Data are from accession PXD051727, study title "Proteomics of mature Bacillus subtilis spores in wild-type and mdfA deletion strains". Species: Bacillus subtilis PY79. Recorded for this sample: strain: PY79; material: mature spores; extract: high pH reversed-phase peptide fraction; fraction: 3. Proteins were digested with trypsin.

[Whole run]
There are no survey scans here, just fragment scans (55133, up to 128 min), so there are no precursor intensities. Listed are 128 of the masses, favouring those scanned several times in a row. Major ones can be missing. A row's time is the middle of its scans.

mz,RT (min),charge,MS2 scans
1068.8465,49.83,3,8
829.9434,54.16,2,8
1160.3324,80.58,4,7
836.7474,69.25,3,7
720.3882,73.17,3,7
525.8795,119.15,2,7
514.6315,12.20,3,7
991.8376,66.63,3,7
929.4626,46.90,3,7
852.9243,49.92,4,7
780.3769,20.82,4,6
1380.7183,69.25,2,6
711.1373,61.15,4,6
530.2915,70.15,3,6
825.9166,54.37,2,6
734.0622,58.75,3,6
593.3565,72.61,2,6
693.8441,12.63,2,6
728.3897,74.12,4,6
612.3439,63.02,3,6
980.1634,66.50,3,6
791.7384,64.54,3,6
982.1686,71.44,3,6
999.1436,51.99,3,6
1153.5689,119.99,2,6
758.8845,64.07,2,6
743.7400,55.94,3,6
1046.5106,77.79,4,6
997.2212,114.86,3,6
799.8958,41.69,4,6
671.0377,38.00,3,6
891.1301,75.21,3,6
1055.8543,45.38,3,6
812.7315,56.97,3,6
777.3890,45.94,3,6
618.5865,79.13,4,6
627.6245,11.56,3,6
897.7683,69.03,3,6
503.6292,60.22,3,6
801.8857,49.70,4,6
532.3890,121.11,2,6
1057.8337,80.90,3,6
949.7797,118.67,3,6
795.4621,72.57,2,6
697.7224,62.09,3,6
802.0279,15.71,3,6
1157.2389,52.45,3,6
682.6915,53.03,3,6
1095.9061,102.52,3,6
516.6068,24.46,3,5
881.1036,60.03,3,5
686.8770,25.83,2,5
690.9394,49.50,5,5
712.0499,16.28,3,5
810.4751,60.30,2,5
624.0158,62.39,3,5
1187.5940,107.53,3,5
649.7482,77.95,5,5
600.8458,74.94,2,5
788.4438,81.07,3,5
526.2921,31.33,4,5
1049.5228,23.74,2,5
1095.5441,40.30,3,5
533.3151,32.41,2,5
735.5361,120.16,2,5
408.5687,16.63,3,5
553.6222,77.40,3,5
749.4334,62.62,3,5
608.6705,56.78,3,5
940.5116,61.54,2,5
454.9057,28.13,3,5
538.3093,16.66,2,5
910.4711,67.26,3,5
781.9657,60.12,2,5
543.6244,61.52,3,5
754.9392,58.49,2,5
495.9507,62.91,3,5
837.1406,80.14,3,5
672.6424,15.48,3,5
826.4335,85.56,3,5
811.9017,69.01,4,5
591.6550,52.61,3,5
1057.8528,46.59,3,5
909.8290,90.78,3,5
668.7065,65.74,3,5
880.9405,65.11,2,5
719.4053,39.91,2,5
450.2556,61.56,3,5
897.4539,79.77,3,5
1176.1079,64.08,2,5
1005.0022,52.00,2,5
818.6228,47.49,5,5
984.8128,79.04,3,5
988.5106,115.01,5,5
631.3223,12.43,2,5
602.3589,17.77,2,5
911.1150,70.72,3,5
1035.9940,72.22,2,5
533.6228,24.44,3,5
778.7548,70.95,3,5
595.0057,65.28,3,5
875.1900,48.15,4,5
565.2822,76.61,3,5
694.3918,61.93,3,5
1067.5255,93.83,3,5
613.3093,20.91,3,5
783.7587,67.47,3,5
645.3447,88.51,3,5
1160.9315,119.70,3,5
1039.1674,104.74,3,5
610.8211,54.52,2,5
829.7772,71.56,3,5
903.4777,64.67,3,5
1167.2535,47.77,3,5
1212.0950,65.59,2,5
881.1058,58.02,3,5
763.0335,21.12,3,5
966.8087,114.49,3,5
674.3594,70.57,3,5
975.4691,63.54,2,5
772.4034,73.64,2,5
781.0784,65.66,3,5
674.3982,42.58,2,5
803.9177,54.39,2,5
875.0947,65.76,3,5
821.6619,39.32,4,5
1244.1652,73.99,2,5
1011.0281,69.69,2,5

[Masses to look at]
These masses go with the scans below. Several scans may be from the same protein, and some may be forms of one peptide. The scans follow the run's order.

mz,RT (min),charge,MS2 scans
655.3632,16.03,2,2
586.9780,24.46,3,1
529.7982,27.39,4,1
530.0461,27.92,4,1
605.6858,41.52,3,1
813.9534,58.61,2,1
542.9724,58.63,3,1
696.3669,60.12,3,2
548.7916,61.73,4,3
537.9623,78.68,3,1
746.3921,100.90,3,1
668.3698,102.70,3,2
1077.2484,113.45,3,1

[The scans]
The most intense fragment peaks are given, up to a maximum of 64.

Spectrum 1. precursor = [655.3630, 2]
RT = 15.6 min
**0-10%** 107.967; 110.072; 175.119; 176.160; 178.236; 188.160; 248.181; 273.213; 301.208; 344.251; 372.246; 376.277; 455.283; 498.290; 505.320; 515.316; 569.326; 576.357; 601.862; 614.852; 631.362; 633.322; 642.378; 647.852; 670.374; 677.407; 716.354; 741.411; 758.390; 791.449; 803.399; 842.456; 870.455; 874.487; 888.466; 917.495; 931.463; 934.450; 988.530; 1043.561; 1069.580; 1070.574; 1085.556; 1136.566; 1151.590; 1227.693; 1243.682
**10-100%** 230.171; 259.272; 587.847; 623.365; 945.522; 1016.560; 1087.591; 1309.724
Matched peaks: [(230.171, "cleaved tag"), (273.213, "a1+"), (301.208, "b1+"), (344.251, "a2+"), (372.246, "b2+"), (376.277, "y1+"), (455.283, "b3-CH4SO+"), (505.320, "y2+"), (569.326, "b4-CH4SO+"), (576.357, "y3+"), (623.365, "precursor-CH4SO++"), (633.322, "b4+"), (670.374, "b5-CH4SO+"), (677.407, "y4+"), (741.411, "b6-CH4SO+"), (791.449, "y5+"), (870.455, "b7-CH4SO+"), (874.487, "y6-CH4SO+"), (934.450, "b7+"), (945.522, "y7-CH4SO+"), (1309.724, "precursor+")]
Candidate: (+229.16)-AAM(+15.99)NTAEK(+229.16)
ID confidence: 90%

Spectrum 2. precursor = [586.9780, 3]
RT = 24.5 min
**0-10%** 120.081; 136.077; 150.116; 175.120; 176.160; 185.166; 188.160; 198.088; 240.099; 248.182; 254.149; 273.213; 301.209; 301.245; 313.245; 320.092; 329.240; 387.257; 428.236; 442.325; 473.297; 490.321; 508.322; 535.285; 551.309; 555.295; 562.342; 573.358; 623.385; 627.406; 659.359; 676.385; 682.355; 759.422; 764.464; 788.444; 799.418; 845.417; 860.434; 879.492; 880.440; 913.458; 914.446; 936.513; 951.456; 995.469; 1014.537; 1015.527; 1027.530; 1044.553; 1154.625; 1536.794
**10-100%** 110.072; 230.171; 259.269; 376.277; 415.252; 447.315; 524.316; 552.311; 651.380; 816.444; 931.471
Matched peaks: [(110.072, "imm(H)"), (230.171, "cleaved tag"), (273.213, "a1+"), (301.209, "b1+"), (320.092, "int N(+0.98)GM(+15.99)"), (376.277, "y1+"), (387.257, "a2+"), (415.252, "b2+"), (447.315, "y2+"), (524.316, "a3+"), (535.285, "b3-NH3+"), (552.311, "b3+"), (562.342, "y3+"), (623.385, "a4+"), (651.380, "b4+"), (659.359, "y4-NH3+"), (676.385, "y4+"), (759.422, "y5-CH4SO+"), (764.464, "b5+"), (816.444, "y6-CH4SO+"), (879.492, "b6+"), (880.440, "y6+"), (931.471, "y7-CH4SO+"), (936.513, "b7+"), (995.469, "y7+"), (1044.553, "y8-CH4SO+")]
Candidate: (+229.16)-ANHVIN(+0.98)GM(+15.99)NDAK(+229.16)
ID confidence: 99%

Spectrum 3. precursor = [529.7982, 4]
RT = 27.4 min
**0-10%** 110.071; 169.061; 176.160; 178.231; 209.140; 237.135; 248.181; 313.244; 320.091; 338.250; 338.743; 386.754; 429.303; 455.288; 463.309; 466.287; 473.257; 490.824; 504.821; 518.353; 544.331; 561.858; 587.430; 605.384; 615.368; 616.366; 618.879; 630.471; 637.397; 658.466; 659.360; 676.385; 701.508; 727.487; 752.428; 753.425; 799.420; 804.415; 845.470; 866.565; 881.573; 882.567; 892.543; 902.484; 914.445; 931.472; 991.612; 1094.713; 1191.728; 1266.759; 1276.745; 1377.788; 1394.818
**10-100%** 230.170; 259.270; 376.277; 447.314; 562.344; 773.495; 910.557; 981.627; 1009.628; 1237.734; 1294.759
Against scan 2, this peptide measures about 357.25 Da heavier. Shared peaks include scan 2's y1+, y2+, y3+ and y4+. Shifted by that mass: scan 2's b1+ to 658.466 (b2+ here).
Matched peaks: [(110.071, "imm(H)"), (209.140, "int HV-CO"), (230.170, "cleaved tag"), (237.135, "int HV"), (376.277, "y1+"), (429.303, "y2-H2O+"), (447.314, "y2+"), (544.331, "y3-H2O+"), (561.858, "b6++"), (562.344, "y3+"), (587.430, "b1+"), (618.879, "b7++"), (630.471, "a2+"), (658.466, "b2+"), (659.360, "y4-NH3+"), (676.385, "y4+"), (773.495, "b3+"), (892.543, "b4-H2O+"), (910.557, "b4+"), (981.627, "a5+"), (991.612, "b5-H2O+"), (1009.628, "b5+"), (1276.745, "b8-NH3+")]
Candidate: (+229.16)-K(+229.16)AN(+0.98)HVINGM(+15.99)NDAK(+229.16)
ID confidence: 98%

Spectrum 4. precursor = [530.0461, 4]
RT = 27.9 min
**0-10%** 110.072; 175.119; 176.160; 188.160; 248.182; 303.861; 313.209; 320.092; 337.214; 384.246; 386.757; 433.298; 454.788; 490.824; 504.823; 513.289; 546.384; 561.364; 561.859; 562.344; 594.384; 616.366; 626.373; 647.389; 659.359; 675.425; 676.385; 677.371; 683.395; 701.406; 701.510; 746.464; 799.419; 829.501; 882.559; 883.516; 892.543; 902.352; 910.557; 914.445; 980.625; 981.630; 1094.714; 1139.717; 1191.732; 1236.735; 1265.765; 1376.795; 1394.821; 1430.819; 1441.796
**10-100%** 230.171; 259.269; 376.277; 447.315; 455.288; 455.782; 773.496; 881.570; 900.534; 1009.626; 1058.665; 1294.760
Compared with scan 3, the neutral mass is about 0.99 Da heavier. Recurring here: scan 3's b3+, b4+, b5+, b6++, y1+, y2+ and y3+. Shifted by that mass: scan 3's y4+ to 677.371.
Matched peaks: [(110.072, "imm(H)"), (230.171, "cleaved tag"), (320.092, "int GM(+15.99)N(+0.98)"), (337.214, "b5+++"), (376.277, "y1+"), (447.315, "y2+"), (455.782, "b4++"), (561.859, "b6++"), (562.344, "y3+"), (647.389, "b8++"), (659.359, "y4-H2O+"), (677.371, "y4+"), (773.496, "b3+"), (882.559, "a4+"), (892.543, "b4-H2O+"), (910.557, "b4+"), (981.630, "a5+"), (1009.626, "b5+")]
Candidate: (+229.16)-K(+229.16)AN(+0.98)HVINGM(+15.99)N(+0.98)DAK(+229.16)
ID confidence: 50%
Alternatives: (+229.16)-K(+229.16)AN(+0.98)HVIN(+0.98)GM(+15.99)NDAK(+229.16) [40%]
These differ only in where the modification sits.

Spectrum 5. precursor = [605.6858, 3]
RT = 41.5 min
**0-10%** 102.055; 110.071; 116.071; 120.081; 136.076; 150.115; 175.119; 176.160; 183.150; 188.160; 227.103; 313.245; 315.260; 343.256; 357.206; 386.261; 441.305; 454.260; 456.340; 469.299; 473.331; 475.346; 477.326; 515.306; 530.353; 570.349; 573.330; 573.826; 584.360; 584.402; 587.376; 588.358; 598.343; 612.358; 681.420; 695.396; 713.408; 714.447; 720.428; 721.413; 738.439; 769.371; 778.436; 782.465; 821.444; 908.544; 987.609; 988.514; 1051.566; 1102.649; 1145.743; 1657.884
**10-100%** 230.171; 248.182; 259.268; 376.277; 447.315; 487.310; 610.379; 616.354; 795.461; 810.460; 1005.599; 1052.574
Matched peaks: [(102.055, "a1+"), (136.076, "imm(Y)"), (227.103, "int EP"), (230.171, "cleaved tag"), (357.206, "b4++"), (376.277, "y1+"), (447.315, "y2+"), (454.260, "b6++"), (469.299, "b2-H2O+"), (487.310, "b2+"), (584.360, "int K(+229.16)EP"), (588.358, "a3+"), (598.343, "b3-H2O+"), (610.379, "y3+"), (616.354, "b3+"), (681.420, "int K(+229.16)EPP"), (695.396, "b4-H2O+"), (713.408, "b4+"), (720.428, "y4-H2O+"), (721.413, "y4-NH3+"), (738.439, "y4+"), (778.436, "y5-NH3+"), (782.465, "a5+"), (795.461, "y5+"), (810.460, "b5+"), (908.544, "y6+"), (1005.599, "y7+"), (1102.649, "y8+")]
Candidate: EK(+229.16)EPPPIGQYAK(+229.16)
ID confidence: 99%

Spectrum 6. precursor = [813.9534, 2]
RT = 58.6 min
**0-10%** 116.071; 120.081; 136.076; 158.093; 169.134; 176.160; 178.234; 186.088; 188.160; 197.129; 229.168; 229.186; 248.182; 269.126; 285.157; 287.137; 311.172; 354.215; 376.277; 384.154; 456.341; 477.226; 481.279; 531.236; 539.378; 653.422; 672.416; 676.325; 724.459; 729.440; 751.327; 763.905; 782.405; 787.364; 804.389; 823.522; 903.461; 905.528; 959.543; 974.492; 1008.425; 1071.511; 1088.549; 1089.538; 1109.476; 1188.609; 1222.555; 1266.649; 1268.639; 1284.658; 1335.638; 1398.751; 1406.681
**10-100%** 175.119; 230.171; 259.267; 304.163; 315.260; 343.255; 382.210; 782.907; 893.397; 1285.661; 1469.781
Matched peaks: [(158.093, "y1-NH3+"), (175.119, "y1+"), (230.171, "cleaved tag"), (285.157, "int VNA"), (287.137, "y2-NH3+"), (304.163, "y2+"), (311.172, "int PVN"), (315.260, "a1+"), (343.255, "b1+"), (382.210, "int PVNA"), (481.279, "int PVNAV"), (539.378, "b3+"), (653.422, "b4+"), (676.325, "y6+"), (724.459, "b5+"), (787.364, "y7-NH3+"), (804.389, "y7+"), (823.522, "b6+"), (903.461, "y8+"), (974.492, "y9+"), (1071.511, "y10-NH3+"), (1088.549, "y10+"), (1266.649, "y12-H2O+"), (1284.658, "y12+")]
Candidate: (+229.16)-IPVNAVQGSLDER
ID confidence: 99%

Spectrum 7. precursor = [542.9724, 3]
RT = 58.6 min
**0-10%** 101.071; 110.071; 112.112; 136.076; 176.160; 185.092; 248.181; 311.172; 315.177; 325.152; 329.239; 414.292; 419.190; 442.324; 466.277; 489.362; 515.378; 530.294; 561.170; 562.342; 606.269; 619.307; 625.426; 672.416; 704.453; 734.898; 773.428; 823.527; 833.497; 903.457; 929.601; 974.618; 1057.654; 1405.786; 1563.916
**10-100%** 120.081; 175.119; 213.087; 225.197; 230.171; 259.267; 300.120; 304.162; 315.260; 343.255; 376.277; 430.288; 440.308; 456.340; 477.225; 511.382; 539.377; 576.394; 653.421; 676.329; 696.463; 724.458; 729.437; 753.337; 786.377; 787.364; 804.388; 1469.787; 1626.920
The same neutral mass as scan 6, at another charge and at about the same time. Shared peaks include scan 6's b4+, b5+, b6+, y1+, y2+, y6+, y7+ and y8+.
Matched peaks: [(101.071, "imm(Q)"), (175.119, "y1+"), (230.171, "cleaved tag"), (304.162, "y2+"), (311.172, "int PVN"), (315.260, "a1+"), (343.255, "b1+"), (419.190, "y3+"), (440.308, "b2+"), (511.382, "a3+"), (539.377, "b3+"), (619.307, "y5+"), (625.426, "a4+"), (653.421, "b4+"), (676.329, "y6+"), (696.463, "a5+"), (724.458, "b5+"), (786.377, "y7-H2O+"), (787.364, "y7-NH3+"), (804.388, "y7+"), (823.527, "b6+"), (903.457, "y8+")]
Candidate: (+229.16)-IPVNAVQGSLDER
ID confidence: 99%
Likely co-fragmented peptide: (+229.16)-LITDGM(+15.99)FEAC(+57.02)AR, charge 3, m/z 543.60; its peaks: b2+ 456.340, y4+ 477.225, y5+ 606.269, b4+ 672.416, b5+ 729.437, y6+ 753.337

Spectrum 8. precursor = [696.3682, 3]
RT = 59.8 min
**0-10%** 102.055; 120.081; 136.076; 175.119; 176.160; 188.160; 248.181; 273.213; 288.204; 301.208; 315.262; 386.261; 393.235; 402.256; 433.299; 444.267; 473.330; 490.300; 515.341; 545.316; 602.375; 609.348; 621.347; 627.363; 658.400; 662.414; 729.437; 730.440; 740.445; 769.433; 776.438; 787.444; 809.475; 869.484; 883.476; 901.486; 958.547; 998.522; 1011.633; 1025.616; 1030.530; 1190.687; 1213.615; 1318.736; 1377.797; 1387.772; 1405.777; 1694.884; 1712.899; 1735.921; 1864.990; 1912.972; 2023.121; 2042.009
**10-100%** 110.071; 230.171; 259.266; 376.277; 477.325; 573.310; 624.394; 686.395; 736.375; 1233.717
Matched peaks: [(102.055, "imm(E)"), (120.081, "imm(F)"), (230.171, "cleaved tag"), (376.277, "y1+"), (444.267, "b2+"), (477.325, "y2+"), (545.316, "a3+"), (573.310, "b3+"), (624.394, "y3+"), (658.400, "a4+"), (686.395, "b4+"), (769.433, "b5-H2O+"), (787.444, "b5+"), (809.475, "y5+"), (883.476, "b6-H2O+"), (901.486, "b6+"), (1030.530, "b7+")]
Candidate: (+229.16)-VDEITNETM(+15.99)GQFTK(+229.16)
ID confidence: 90%
Likely co-fragmented peptide: (+229.16)-YLDDPK(+229.16)QSYGSAEEIHTITR, charge 4, m/z 696.12; its peaks: y1+ 175.119, y4+ 490.300, b3+ 621.347, y5+ 627.363, b4+ 736.375, y6+ 740.445, y7+ 869.484, b6+ 1190.687, y11+ 1213.615, b8+ 1405.777, b11+ 1712.899, b13+ 1912.972, b14+ 2042.009

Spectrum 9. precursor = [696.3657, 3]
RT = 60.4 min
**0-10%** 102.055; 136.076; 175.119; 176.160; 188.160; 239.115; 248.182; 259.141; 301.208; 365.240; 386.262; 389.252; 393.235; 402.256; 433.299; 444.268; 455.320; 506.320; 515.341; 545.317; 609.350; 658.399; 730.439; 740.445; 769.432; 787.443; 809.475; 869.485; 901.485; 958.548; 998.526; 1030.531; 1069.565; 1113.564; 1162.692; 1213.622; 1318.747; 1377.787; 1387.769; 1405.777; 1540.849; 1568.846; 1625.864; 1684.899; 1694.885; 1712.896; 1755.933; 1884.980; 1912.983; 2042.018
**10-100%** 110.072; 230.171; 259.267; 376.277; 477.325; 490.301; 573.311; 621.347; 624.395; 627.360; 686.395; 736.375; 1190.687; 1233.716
Same precursor as scan 8. The peaks in common include that scan's b4+, b5+, b6+, b7+, y1+, y2+, y3+ and y5+.
Matched peaks: [(102.055, "imm(E)"), (230.171, "cleaved tag"), (376.277, "y1+"), (444.268, "b2+"), (477.325, "y2+"), (545.317, "a3+"), (573.311, "b3+"), (624.395, "y3+"), (658.399, "a4+"), (686.395, "b4+"), (769.432, "b5-H2O+"), (787.443, "b5+"), (809.475, "y5+"), (901.485, "b6+"), (1030.531, "b7+"), (1113.564, "b8-H2O+")]
Candidate: (+229.16)-VDEITNETM(+15.99)GQFTK(+229.16)
ID confidence: 99%
Likely co-fragmented peptide: (+229.16)-YLDDPK(+229.16)QSYGSAEEIHTITR, charge 4, m/z 696.12; its peaks: y1+ 175.119, y3+ 389.252, y4+ 490.301, b2+ 506.320, b3+ 621.347, y5+ 627.360, b4+ 736.375, y6+ 740.445, y7+ 869.485, y8+ 998.526, y9+ 1069.565, b6+ 1190.687, y11+ 1213.622, b7+ 1318.747, b8+ 1405.777, b9+ 1568.846, b10+ 1625.864, b11+ 1712.896, b13+ 1912.983, b14+ 2042.018

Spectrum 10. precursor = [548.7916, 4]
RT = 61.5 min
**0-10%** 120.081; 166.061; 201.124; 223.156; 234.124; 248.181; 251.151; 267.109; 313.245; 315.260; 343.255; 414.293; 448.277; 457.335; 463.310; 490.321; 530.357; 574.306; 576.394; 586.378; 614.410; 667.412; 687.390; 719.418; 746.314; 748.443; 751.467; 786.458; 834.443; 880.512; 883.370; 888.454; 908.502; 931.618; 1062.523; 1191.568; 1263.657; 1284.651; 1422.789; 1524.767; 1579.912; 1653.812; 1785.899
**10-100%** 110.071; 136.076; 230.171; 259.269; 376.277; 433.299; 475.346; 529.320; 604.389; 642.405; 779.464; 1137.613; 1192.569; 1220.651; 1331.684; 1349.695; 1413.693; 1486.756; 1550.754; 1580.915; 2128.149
Matched peaks: [(110.071, "imm(H)"), (120.081, "imm(F)"), (223.156, "int LH-CO"), (230.171, "cleaved tag"), (251.151, "int LH"), (267.109, "int HE"), (315.260, "a1+"), (343.255, "b1+"), (376.277, "y1+"), (414.293, "b2+"), (457.335, "y2-H2O+"), (475.346, "y2+"), (529.320, "b3+"), (586.378, "y3-H2O+"), (604.389, "y3+"), (614.410, "a4+"), (642.405, "b4+"), (719.418, "y4+"), (751.467, "a5+"), (779.464, "b5+"), (834.443, "y5+"), (880.512, "a6+"), (908.502, "b6+"), (1137.613, "y7+"), (1220.651, "y8-CH4SO+"), (1284.651, "y8+"), (1349.695, "y9-CH4SO+"), (1413.693, "y9+"), (1486.756, "y10-CH4SO+"), (1524.767, "b11-CH4SO+"), (1550.754, "y10+"), (1653.812, "b12-CH4SO+"), (1785.899, "y13-CH4SO+")]
Candidate: (+229.16)-LADLHEM(+15.99)FRDDEVK(+229.16)
ID confidence: 99%

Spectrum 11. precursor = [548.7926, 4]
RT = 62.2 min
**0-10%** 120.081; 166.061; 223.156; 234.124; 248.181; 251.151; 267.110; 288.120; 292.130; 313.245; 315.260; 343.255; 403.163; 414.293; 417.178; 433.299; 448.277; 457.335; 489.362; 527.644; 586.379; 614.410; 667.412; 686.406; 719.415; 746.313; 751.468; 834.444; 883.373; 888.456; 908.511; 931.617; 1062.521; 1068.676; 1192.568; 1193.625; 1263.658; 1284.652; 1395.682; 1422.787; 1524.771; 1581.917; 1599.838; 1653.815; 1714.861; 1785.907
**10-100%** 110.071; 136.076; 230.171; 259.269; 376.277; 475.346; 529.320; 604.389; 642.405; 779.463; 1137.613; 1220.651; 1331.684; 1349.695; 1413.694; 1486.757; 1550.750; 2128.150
Same precursor as scan 10. Shared peaks include that scan's y2+, y3+, y4+, y5+, y7+, y8+, y9+ and y10+.
Matched peaks: [(110.071, "imm(H)"), (120.081, "imm(F)"), (223.156, "int LH-CO"), (230.171, "cleaved tag"), (251.151, "int LH"), (267.110, "int HE"), (315.260, "a1+"), (343.255, "b1+"), (376.277, "y1+"), (414.293, "b2+"), (457.335, "y2-H2O+"), (475.346, "y2+"), (529.320, "b3+"), (586.379, "y3-H2O+"), (604.389, "y3+"), (614.410, "a4+"), (642.405, "b4+"), (719.415, "y4+"), (751.468, "a5+"), (779.463, "b5+"), (834.444, "y5+"), (908.511, "b6+"), (1137.613, "y7+"), (1220.651, "y8-CH4SO+"), (1284.652, "y8+"), (1349.695, "y9-CH4SO+"), (1395.682, "y9-H2O+"), (1413.694, "y9+"), (1486.757, "y10-CH4SO+"), (1524.771, "b11-CH4SO+"), (1550.750, "y10+"), (1599.838, "y11-CH4SO+"), (1653.815, "b12-CH4SO+"), (1714.861, "y12-CH4SO+"), (1785.907, "y13-CH4SO+")]
Candidate: (+229.16)-LADLHEM(+15.99)FRDDEVK(+229.16)
ID confidence: 99%

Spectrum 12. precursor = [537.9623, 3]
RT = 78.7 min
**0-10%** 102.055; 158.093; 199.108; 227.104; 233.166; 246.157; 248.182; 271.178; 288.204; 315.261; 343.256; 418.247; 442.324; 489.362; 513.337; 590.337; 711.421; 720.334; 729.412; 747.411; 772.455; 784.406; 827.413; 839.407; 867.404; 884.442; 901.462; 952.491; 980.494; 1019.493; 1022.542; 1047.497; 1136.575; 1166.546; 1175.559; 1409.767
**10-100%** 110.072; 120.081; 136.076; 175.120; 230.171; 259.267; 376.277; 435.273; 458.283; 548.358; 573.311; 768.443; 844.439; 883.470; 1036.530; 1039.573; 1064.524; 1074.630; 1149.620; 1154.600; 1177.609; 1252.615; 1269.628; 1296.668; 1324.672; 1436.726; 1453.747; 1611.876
Matched peaks: [(120.081, "imm(F)"), (136.076, "imm(Y)"), (158.093, "y1-NH3+"), (175.120, "y1+"), (230.171, "cleaved tag"), (271.178, "y2-NH3+"), (288.204, "y2+"), (315.261, "a1+"), (343.256, "b1+"), (418.247, "y3-NH3+"), (435.273, "y3+"), (458.283, "b2+"), (548.358, "y4+"), (573.311, "b3+"), (711.421, "y5+"), (729.412, "b4+"), (768.443, "y6+"), (827.413, "b5-NH3+"), (844.439, "b5+"), (883.470, "y7+"), (884.442, "b6-NH3+"), (901.462, "b6+"), (1022.542, "y8-NH3+"), (1036.530, "a7+"), (1039.573, "y8+"), (1047.497, "b7-NH3+"), (1064.524, "b7+"), (1149.620, "a8+"), (1154.600, "y9+"), (1177.609, "b8+"), (1269.628, "y10+"), (1324.672, "b9+"), (1611.876, "precursor+")]
Candidate: (+229.16)-IDDRDGYLFLR
ID confidence: 99%

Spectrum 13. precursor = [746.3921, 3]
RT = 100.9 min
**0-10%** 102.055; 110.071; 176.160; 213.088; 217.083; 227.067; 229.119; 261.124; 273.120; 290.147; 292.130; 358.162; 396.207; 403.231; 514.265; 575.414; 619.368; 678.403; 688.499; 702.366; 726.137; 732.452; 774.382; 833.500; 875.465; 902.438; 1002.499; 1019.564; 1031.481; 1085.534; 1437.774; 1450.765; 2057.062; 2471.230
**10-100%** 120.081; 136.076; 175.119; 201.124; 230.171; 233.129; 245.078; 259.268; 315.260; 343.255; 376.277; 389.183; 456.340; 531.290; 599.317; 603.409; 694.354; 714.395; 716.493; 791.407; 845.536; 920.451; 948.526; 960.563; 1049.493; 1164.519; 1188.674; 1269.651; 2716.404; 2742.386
Matched peaks: [(102.055, "imm(E)"), (120.081, "imm(F)"), (136.076, "imm(Y)"), (175.119, "y1+"), (201.124, "int DI-CO"), (217.083, "int ED-CO"), (227.067, "int ED-H2O"), (229.119, "int DI"), (230.171, "cleaved tag"), (233.129, "int PY-CO"), (245.078, "int ED"), (261.124, "int PY"), (273.120, "y2-NH3+"), (290.147, "y2+"), (292.130, "int YQ"), (315.260, "a1+"), (343.255, "b1+"), (358.162, "int IED"), (389.183, "int PYQ"), (396.207, "y6++"), (403.231, "y3+"), (456.340, "b2+"), (514.265, "y4-NH3+"), (531.290, "y4+"), (575.414, "a3+"), (603.409, "b3+"), (688.499, "a4+"), (694.354, "y5+"), (716.493, "b4+"), (774.382, "y6-NH3+"), (791.407, "y6+"), (845.536, "b5+"), (902.438, "y7-H2O+"), (920.451, "y7+"), (960.563, "b6+"), (1031.481, "y8-H2O+"), (1049.493, "y8+"), (1164.519, "y9+"), (1188.674, "b8+")]
Candidate: (+229.16)-LLFIEDIDEEPYQIDR
ID confidence: 99%

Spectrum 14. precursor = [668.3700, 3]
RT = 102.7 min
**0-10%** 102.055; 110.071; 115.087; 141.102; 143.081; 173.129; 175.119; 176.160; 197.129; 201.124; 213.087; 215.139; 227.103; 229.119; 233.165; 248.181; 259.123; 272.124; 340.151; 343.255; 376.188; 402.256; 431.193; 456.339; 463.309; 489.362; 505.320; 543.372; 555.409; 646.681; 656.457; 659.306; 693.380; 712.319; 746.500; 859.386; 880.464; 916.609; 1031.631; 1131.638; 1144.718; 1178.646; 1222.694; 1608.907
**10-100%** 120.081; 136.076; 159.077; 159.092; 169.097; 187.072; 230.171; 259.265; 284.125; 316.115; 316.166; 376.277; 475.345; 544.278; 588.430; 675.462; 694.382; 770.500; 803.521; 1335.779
Matched peaks: [(102.055, "imm(E)"), (120.081, "imm(F)"), (141.102, "int PA-CO"), (159.077, "a2+"), (169.097, "int PA"), (173.129, "int SL-CO"), (187.072, "b2+"), (201.124, "int SL"), (213.087, "int DP"), (229.119, "int ID"), (230.171, "cleaved tag"), (284.125, "int DPA"), (316.115, "b3+"), (316.166, "int PAF"), (376.188, "int FLD"), (376.277, "y1+"), (431.193, "int DPAF"), (475.345, "y2+"), (544.278, "int PAFLD"), (588.430, "y3+"), (675.462, "y4+"), (712.319, "b7+"), (746.500, "y5+"), (803.521, "y6+"), (859.386, "b8+"), (916.609, "y7+"), (1031.631, "y8+"), (1144.718, "y9+")]
Candidate: DAEIDPAFLDIGASLVK(+229.16)
ID confidence: 99%

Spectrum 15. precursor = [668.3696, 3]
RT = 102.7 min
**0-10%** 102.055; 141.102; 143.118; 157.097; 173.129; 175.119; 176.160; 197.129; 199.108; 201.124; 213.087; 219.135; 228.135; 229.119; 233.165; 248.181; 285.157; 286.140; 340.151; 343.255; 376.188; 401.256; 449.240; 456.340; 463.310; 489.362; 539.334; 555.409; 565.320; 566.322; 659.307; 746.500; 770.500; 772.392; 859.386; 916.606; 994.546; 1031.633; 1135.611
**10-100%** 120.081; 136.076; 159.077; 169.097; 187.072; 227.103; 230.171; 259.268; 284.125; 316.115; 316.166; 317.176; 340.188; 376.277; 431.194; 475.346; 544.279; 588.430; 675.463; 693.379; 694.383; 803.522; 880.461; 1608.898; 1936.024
Same precursor as scan 14 and at about the same time. The peaks in common include scan 14's y1+, y2+, y3+, y4+, y5+, y6+, y7+ and y8+.
Matched peaks: [(102.055, "imm(E)"), (120.081, "imm(F)"), (141.102, "int PA-CO"), (159.077, "a2+"), (169.097, "int PA"), (173.129, "int SL-CO"), (187.072, "b2+"), (201.124, "int SL"), (213.087, "int DP"), (229.119, "int ID"), (230.171, "cleaved tag"), (284.125, "int DPA"), (286.140, "int DIG"), (316.115, "b3+"), (316.166, "int PAF"), (376.188, "int FLD"), (376.277, "y1+"), (431.194, "int DPAF"), (475.346, "y2+"), (544.279, "int PAFLD"), (588.430, "y3+"), (675.463, "y4+"), (746.500, "y5+"), (803.522, "y6+"), (859.386, "b8+"), (916.606, "y7+"), (1031.633, "y8+")]
Candidate: DAEIDPAFLDIGASLVK(+229.16)
ID confidence: 99%

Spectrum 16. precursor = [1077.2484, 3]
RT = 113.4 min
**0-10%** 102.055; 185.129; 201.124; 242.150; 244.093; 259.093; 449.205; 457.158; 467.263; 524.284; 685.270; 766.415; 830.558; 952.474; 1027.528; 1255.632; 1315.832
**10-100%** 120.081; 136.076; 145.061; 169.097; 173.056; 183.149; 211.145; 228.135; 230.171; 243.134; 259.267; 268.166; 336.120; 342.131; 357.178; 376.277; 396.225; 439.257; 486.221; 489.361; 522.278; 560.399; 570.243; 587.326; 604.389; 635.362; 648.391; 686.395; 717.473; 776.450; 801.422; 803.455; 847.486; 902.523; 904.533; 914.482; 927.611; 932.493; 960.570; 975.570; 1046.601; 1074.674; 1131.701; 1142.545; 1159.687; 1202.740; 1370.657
Matched peaks: [(102.055, "imm(E)"), (230.171, "cleaved tag"), (342.131, "int DPE"), (357.178, "int LQD"), (376.277, "y1+"), (457.158, "int DPED"), (489.361, "y2+"), (560.399, "y3+"), (570.243, "int PEDID"), (587.326, "b3+"), (686.395, "b4+"), (801.422, "b5+"), (904.533, "y6+"), (975.570, "y7+"), (1027.528, "b7+"), (1046.601, "y8+"), (1142.545, "b8+"), (1159.687, "y9+"), (1255.632, "b9+"), (1370.657, "b10+")]
Candidate: (+229.16)-EEVVDPEDIDMLQDLVLAATNEALK(+229.16) with an M+1 precursor
ID confidence: 90%

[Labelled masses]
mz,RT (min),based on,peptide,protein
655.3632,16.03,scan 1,(+229.16)-AAM(+15.99)NTAEK(+229.16),ykfA
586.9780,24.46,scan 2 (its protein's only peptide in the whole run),(+229.16)-ANHVIN(+0.98)GM(+15.99)NDAK(+229.16),sspO (rests on one peptide)
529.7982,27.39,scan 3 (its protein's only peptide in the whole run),(+229.16)-K(+229.16)AN(+0.98)HVINGM(+15.99)NDAK(+229.16),sspO (rests on one peptide)
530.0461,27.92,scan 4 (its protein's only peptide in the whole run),(+229.16)-K(+229.16)AN(+0.98)HVINGM(+15.99)N(+0.98)DAK(+229.16) (site uncertain),sspO (rests on one peptide)
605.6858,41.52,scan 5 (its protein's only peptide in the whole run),EK(+229.16)EPPPIGQYAK(+229.16),yitG (rests on one peptide)
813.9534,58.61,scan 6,(+229.16)-IPVNAVQGSLDER,yugN
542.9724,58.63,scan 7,(+229.16)-IPVNAVQGSLDER,yugN
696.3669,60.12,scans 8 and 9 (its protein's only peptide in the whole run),(+229.16)-VDEITNETM(+15.99)GQFTK(+229.16),yaaK (rests on one peptide)
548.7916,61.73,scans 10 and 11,(+229.16)-LADLHEM(+15.99)FRDDEVK(+229.16),ykfA
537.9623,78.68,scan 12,(+229.16)-IDDRDGYLFLR,yugN
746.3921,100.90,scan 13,(+229.16)-LLFIEDIDEEPYQIDR,ykfA
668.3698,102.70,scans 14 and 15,DAEIDPAFLDIGASLVK(+229.16),yugN
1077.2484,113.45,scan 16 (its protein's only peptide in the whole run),(+229.16)-EEVVDPEDIDMLQDLVLAATNEALK(+229.16) with an M+1 precursor,yaaK (rests on one peptide)

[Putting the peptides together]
- Scans 1, 10, 11 and 13: 3 peptides of Probable murein peptide carboxypeptidase (ykfA, O34851). These scans cover residues 69-82, 210-225 and 297-304 of its 319 residues.
- Scans 2, 3 and 4: 2 peptides of Small, acid-soluble spore protein O (sspO, P71031). These scans cover residues 5-17 of its 48 residues.
- Scans 6, 7, 12, 14 and 15: 3 peptides of Uncharacterized protein YugN (yugN, O05246). These scans cover residues 44-67 and 110-126 of its 134 residues.
- Scans 8, 9 and 16: 2 peptides of Nucleoid-associated protein YaaK (yaaK, P24281). These scans cover residues 60-84 and 86-99 of its 107 residues.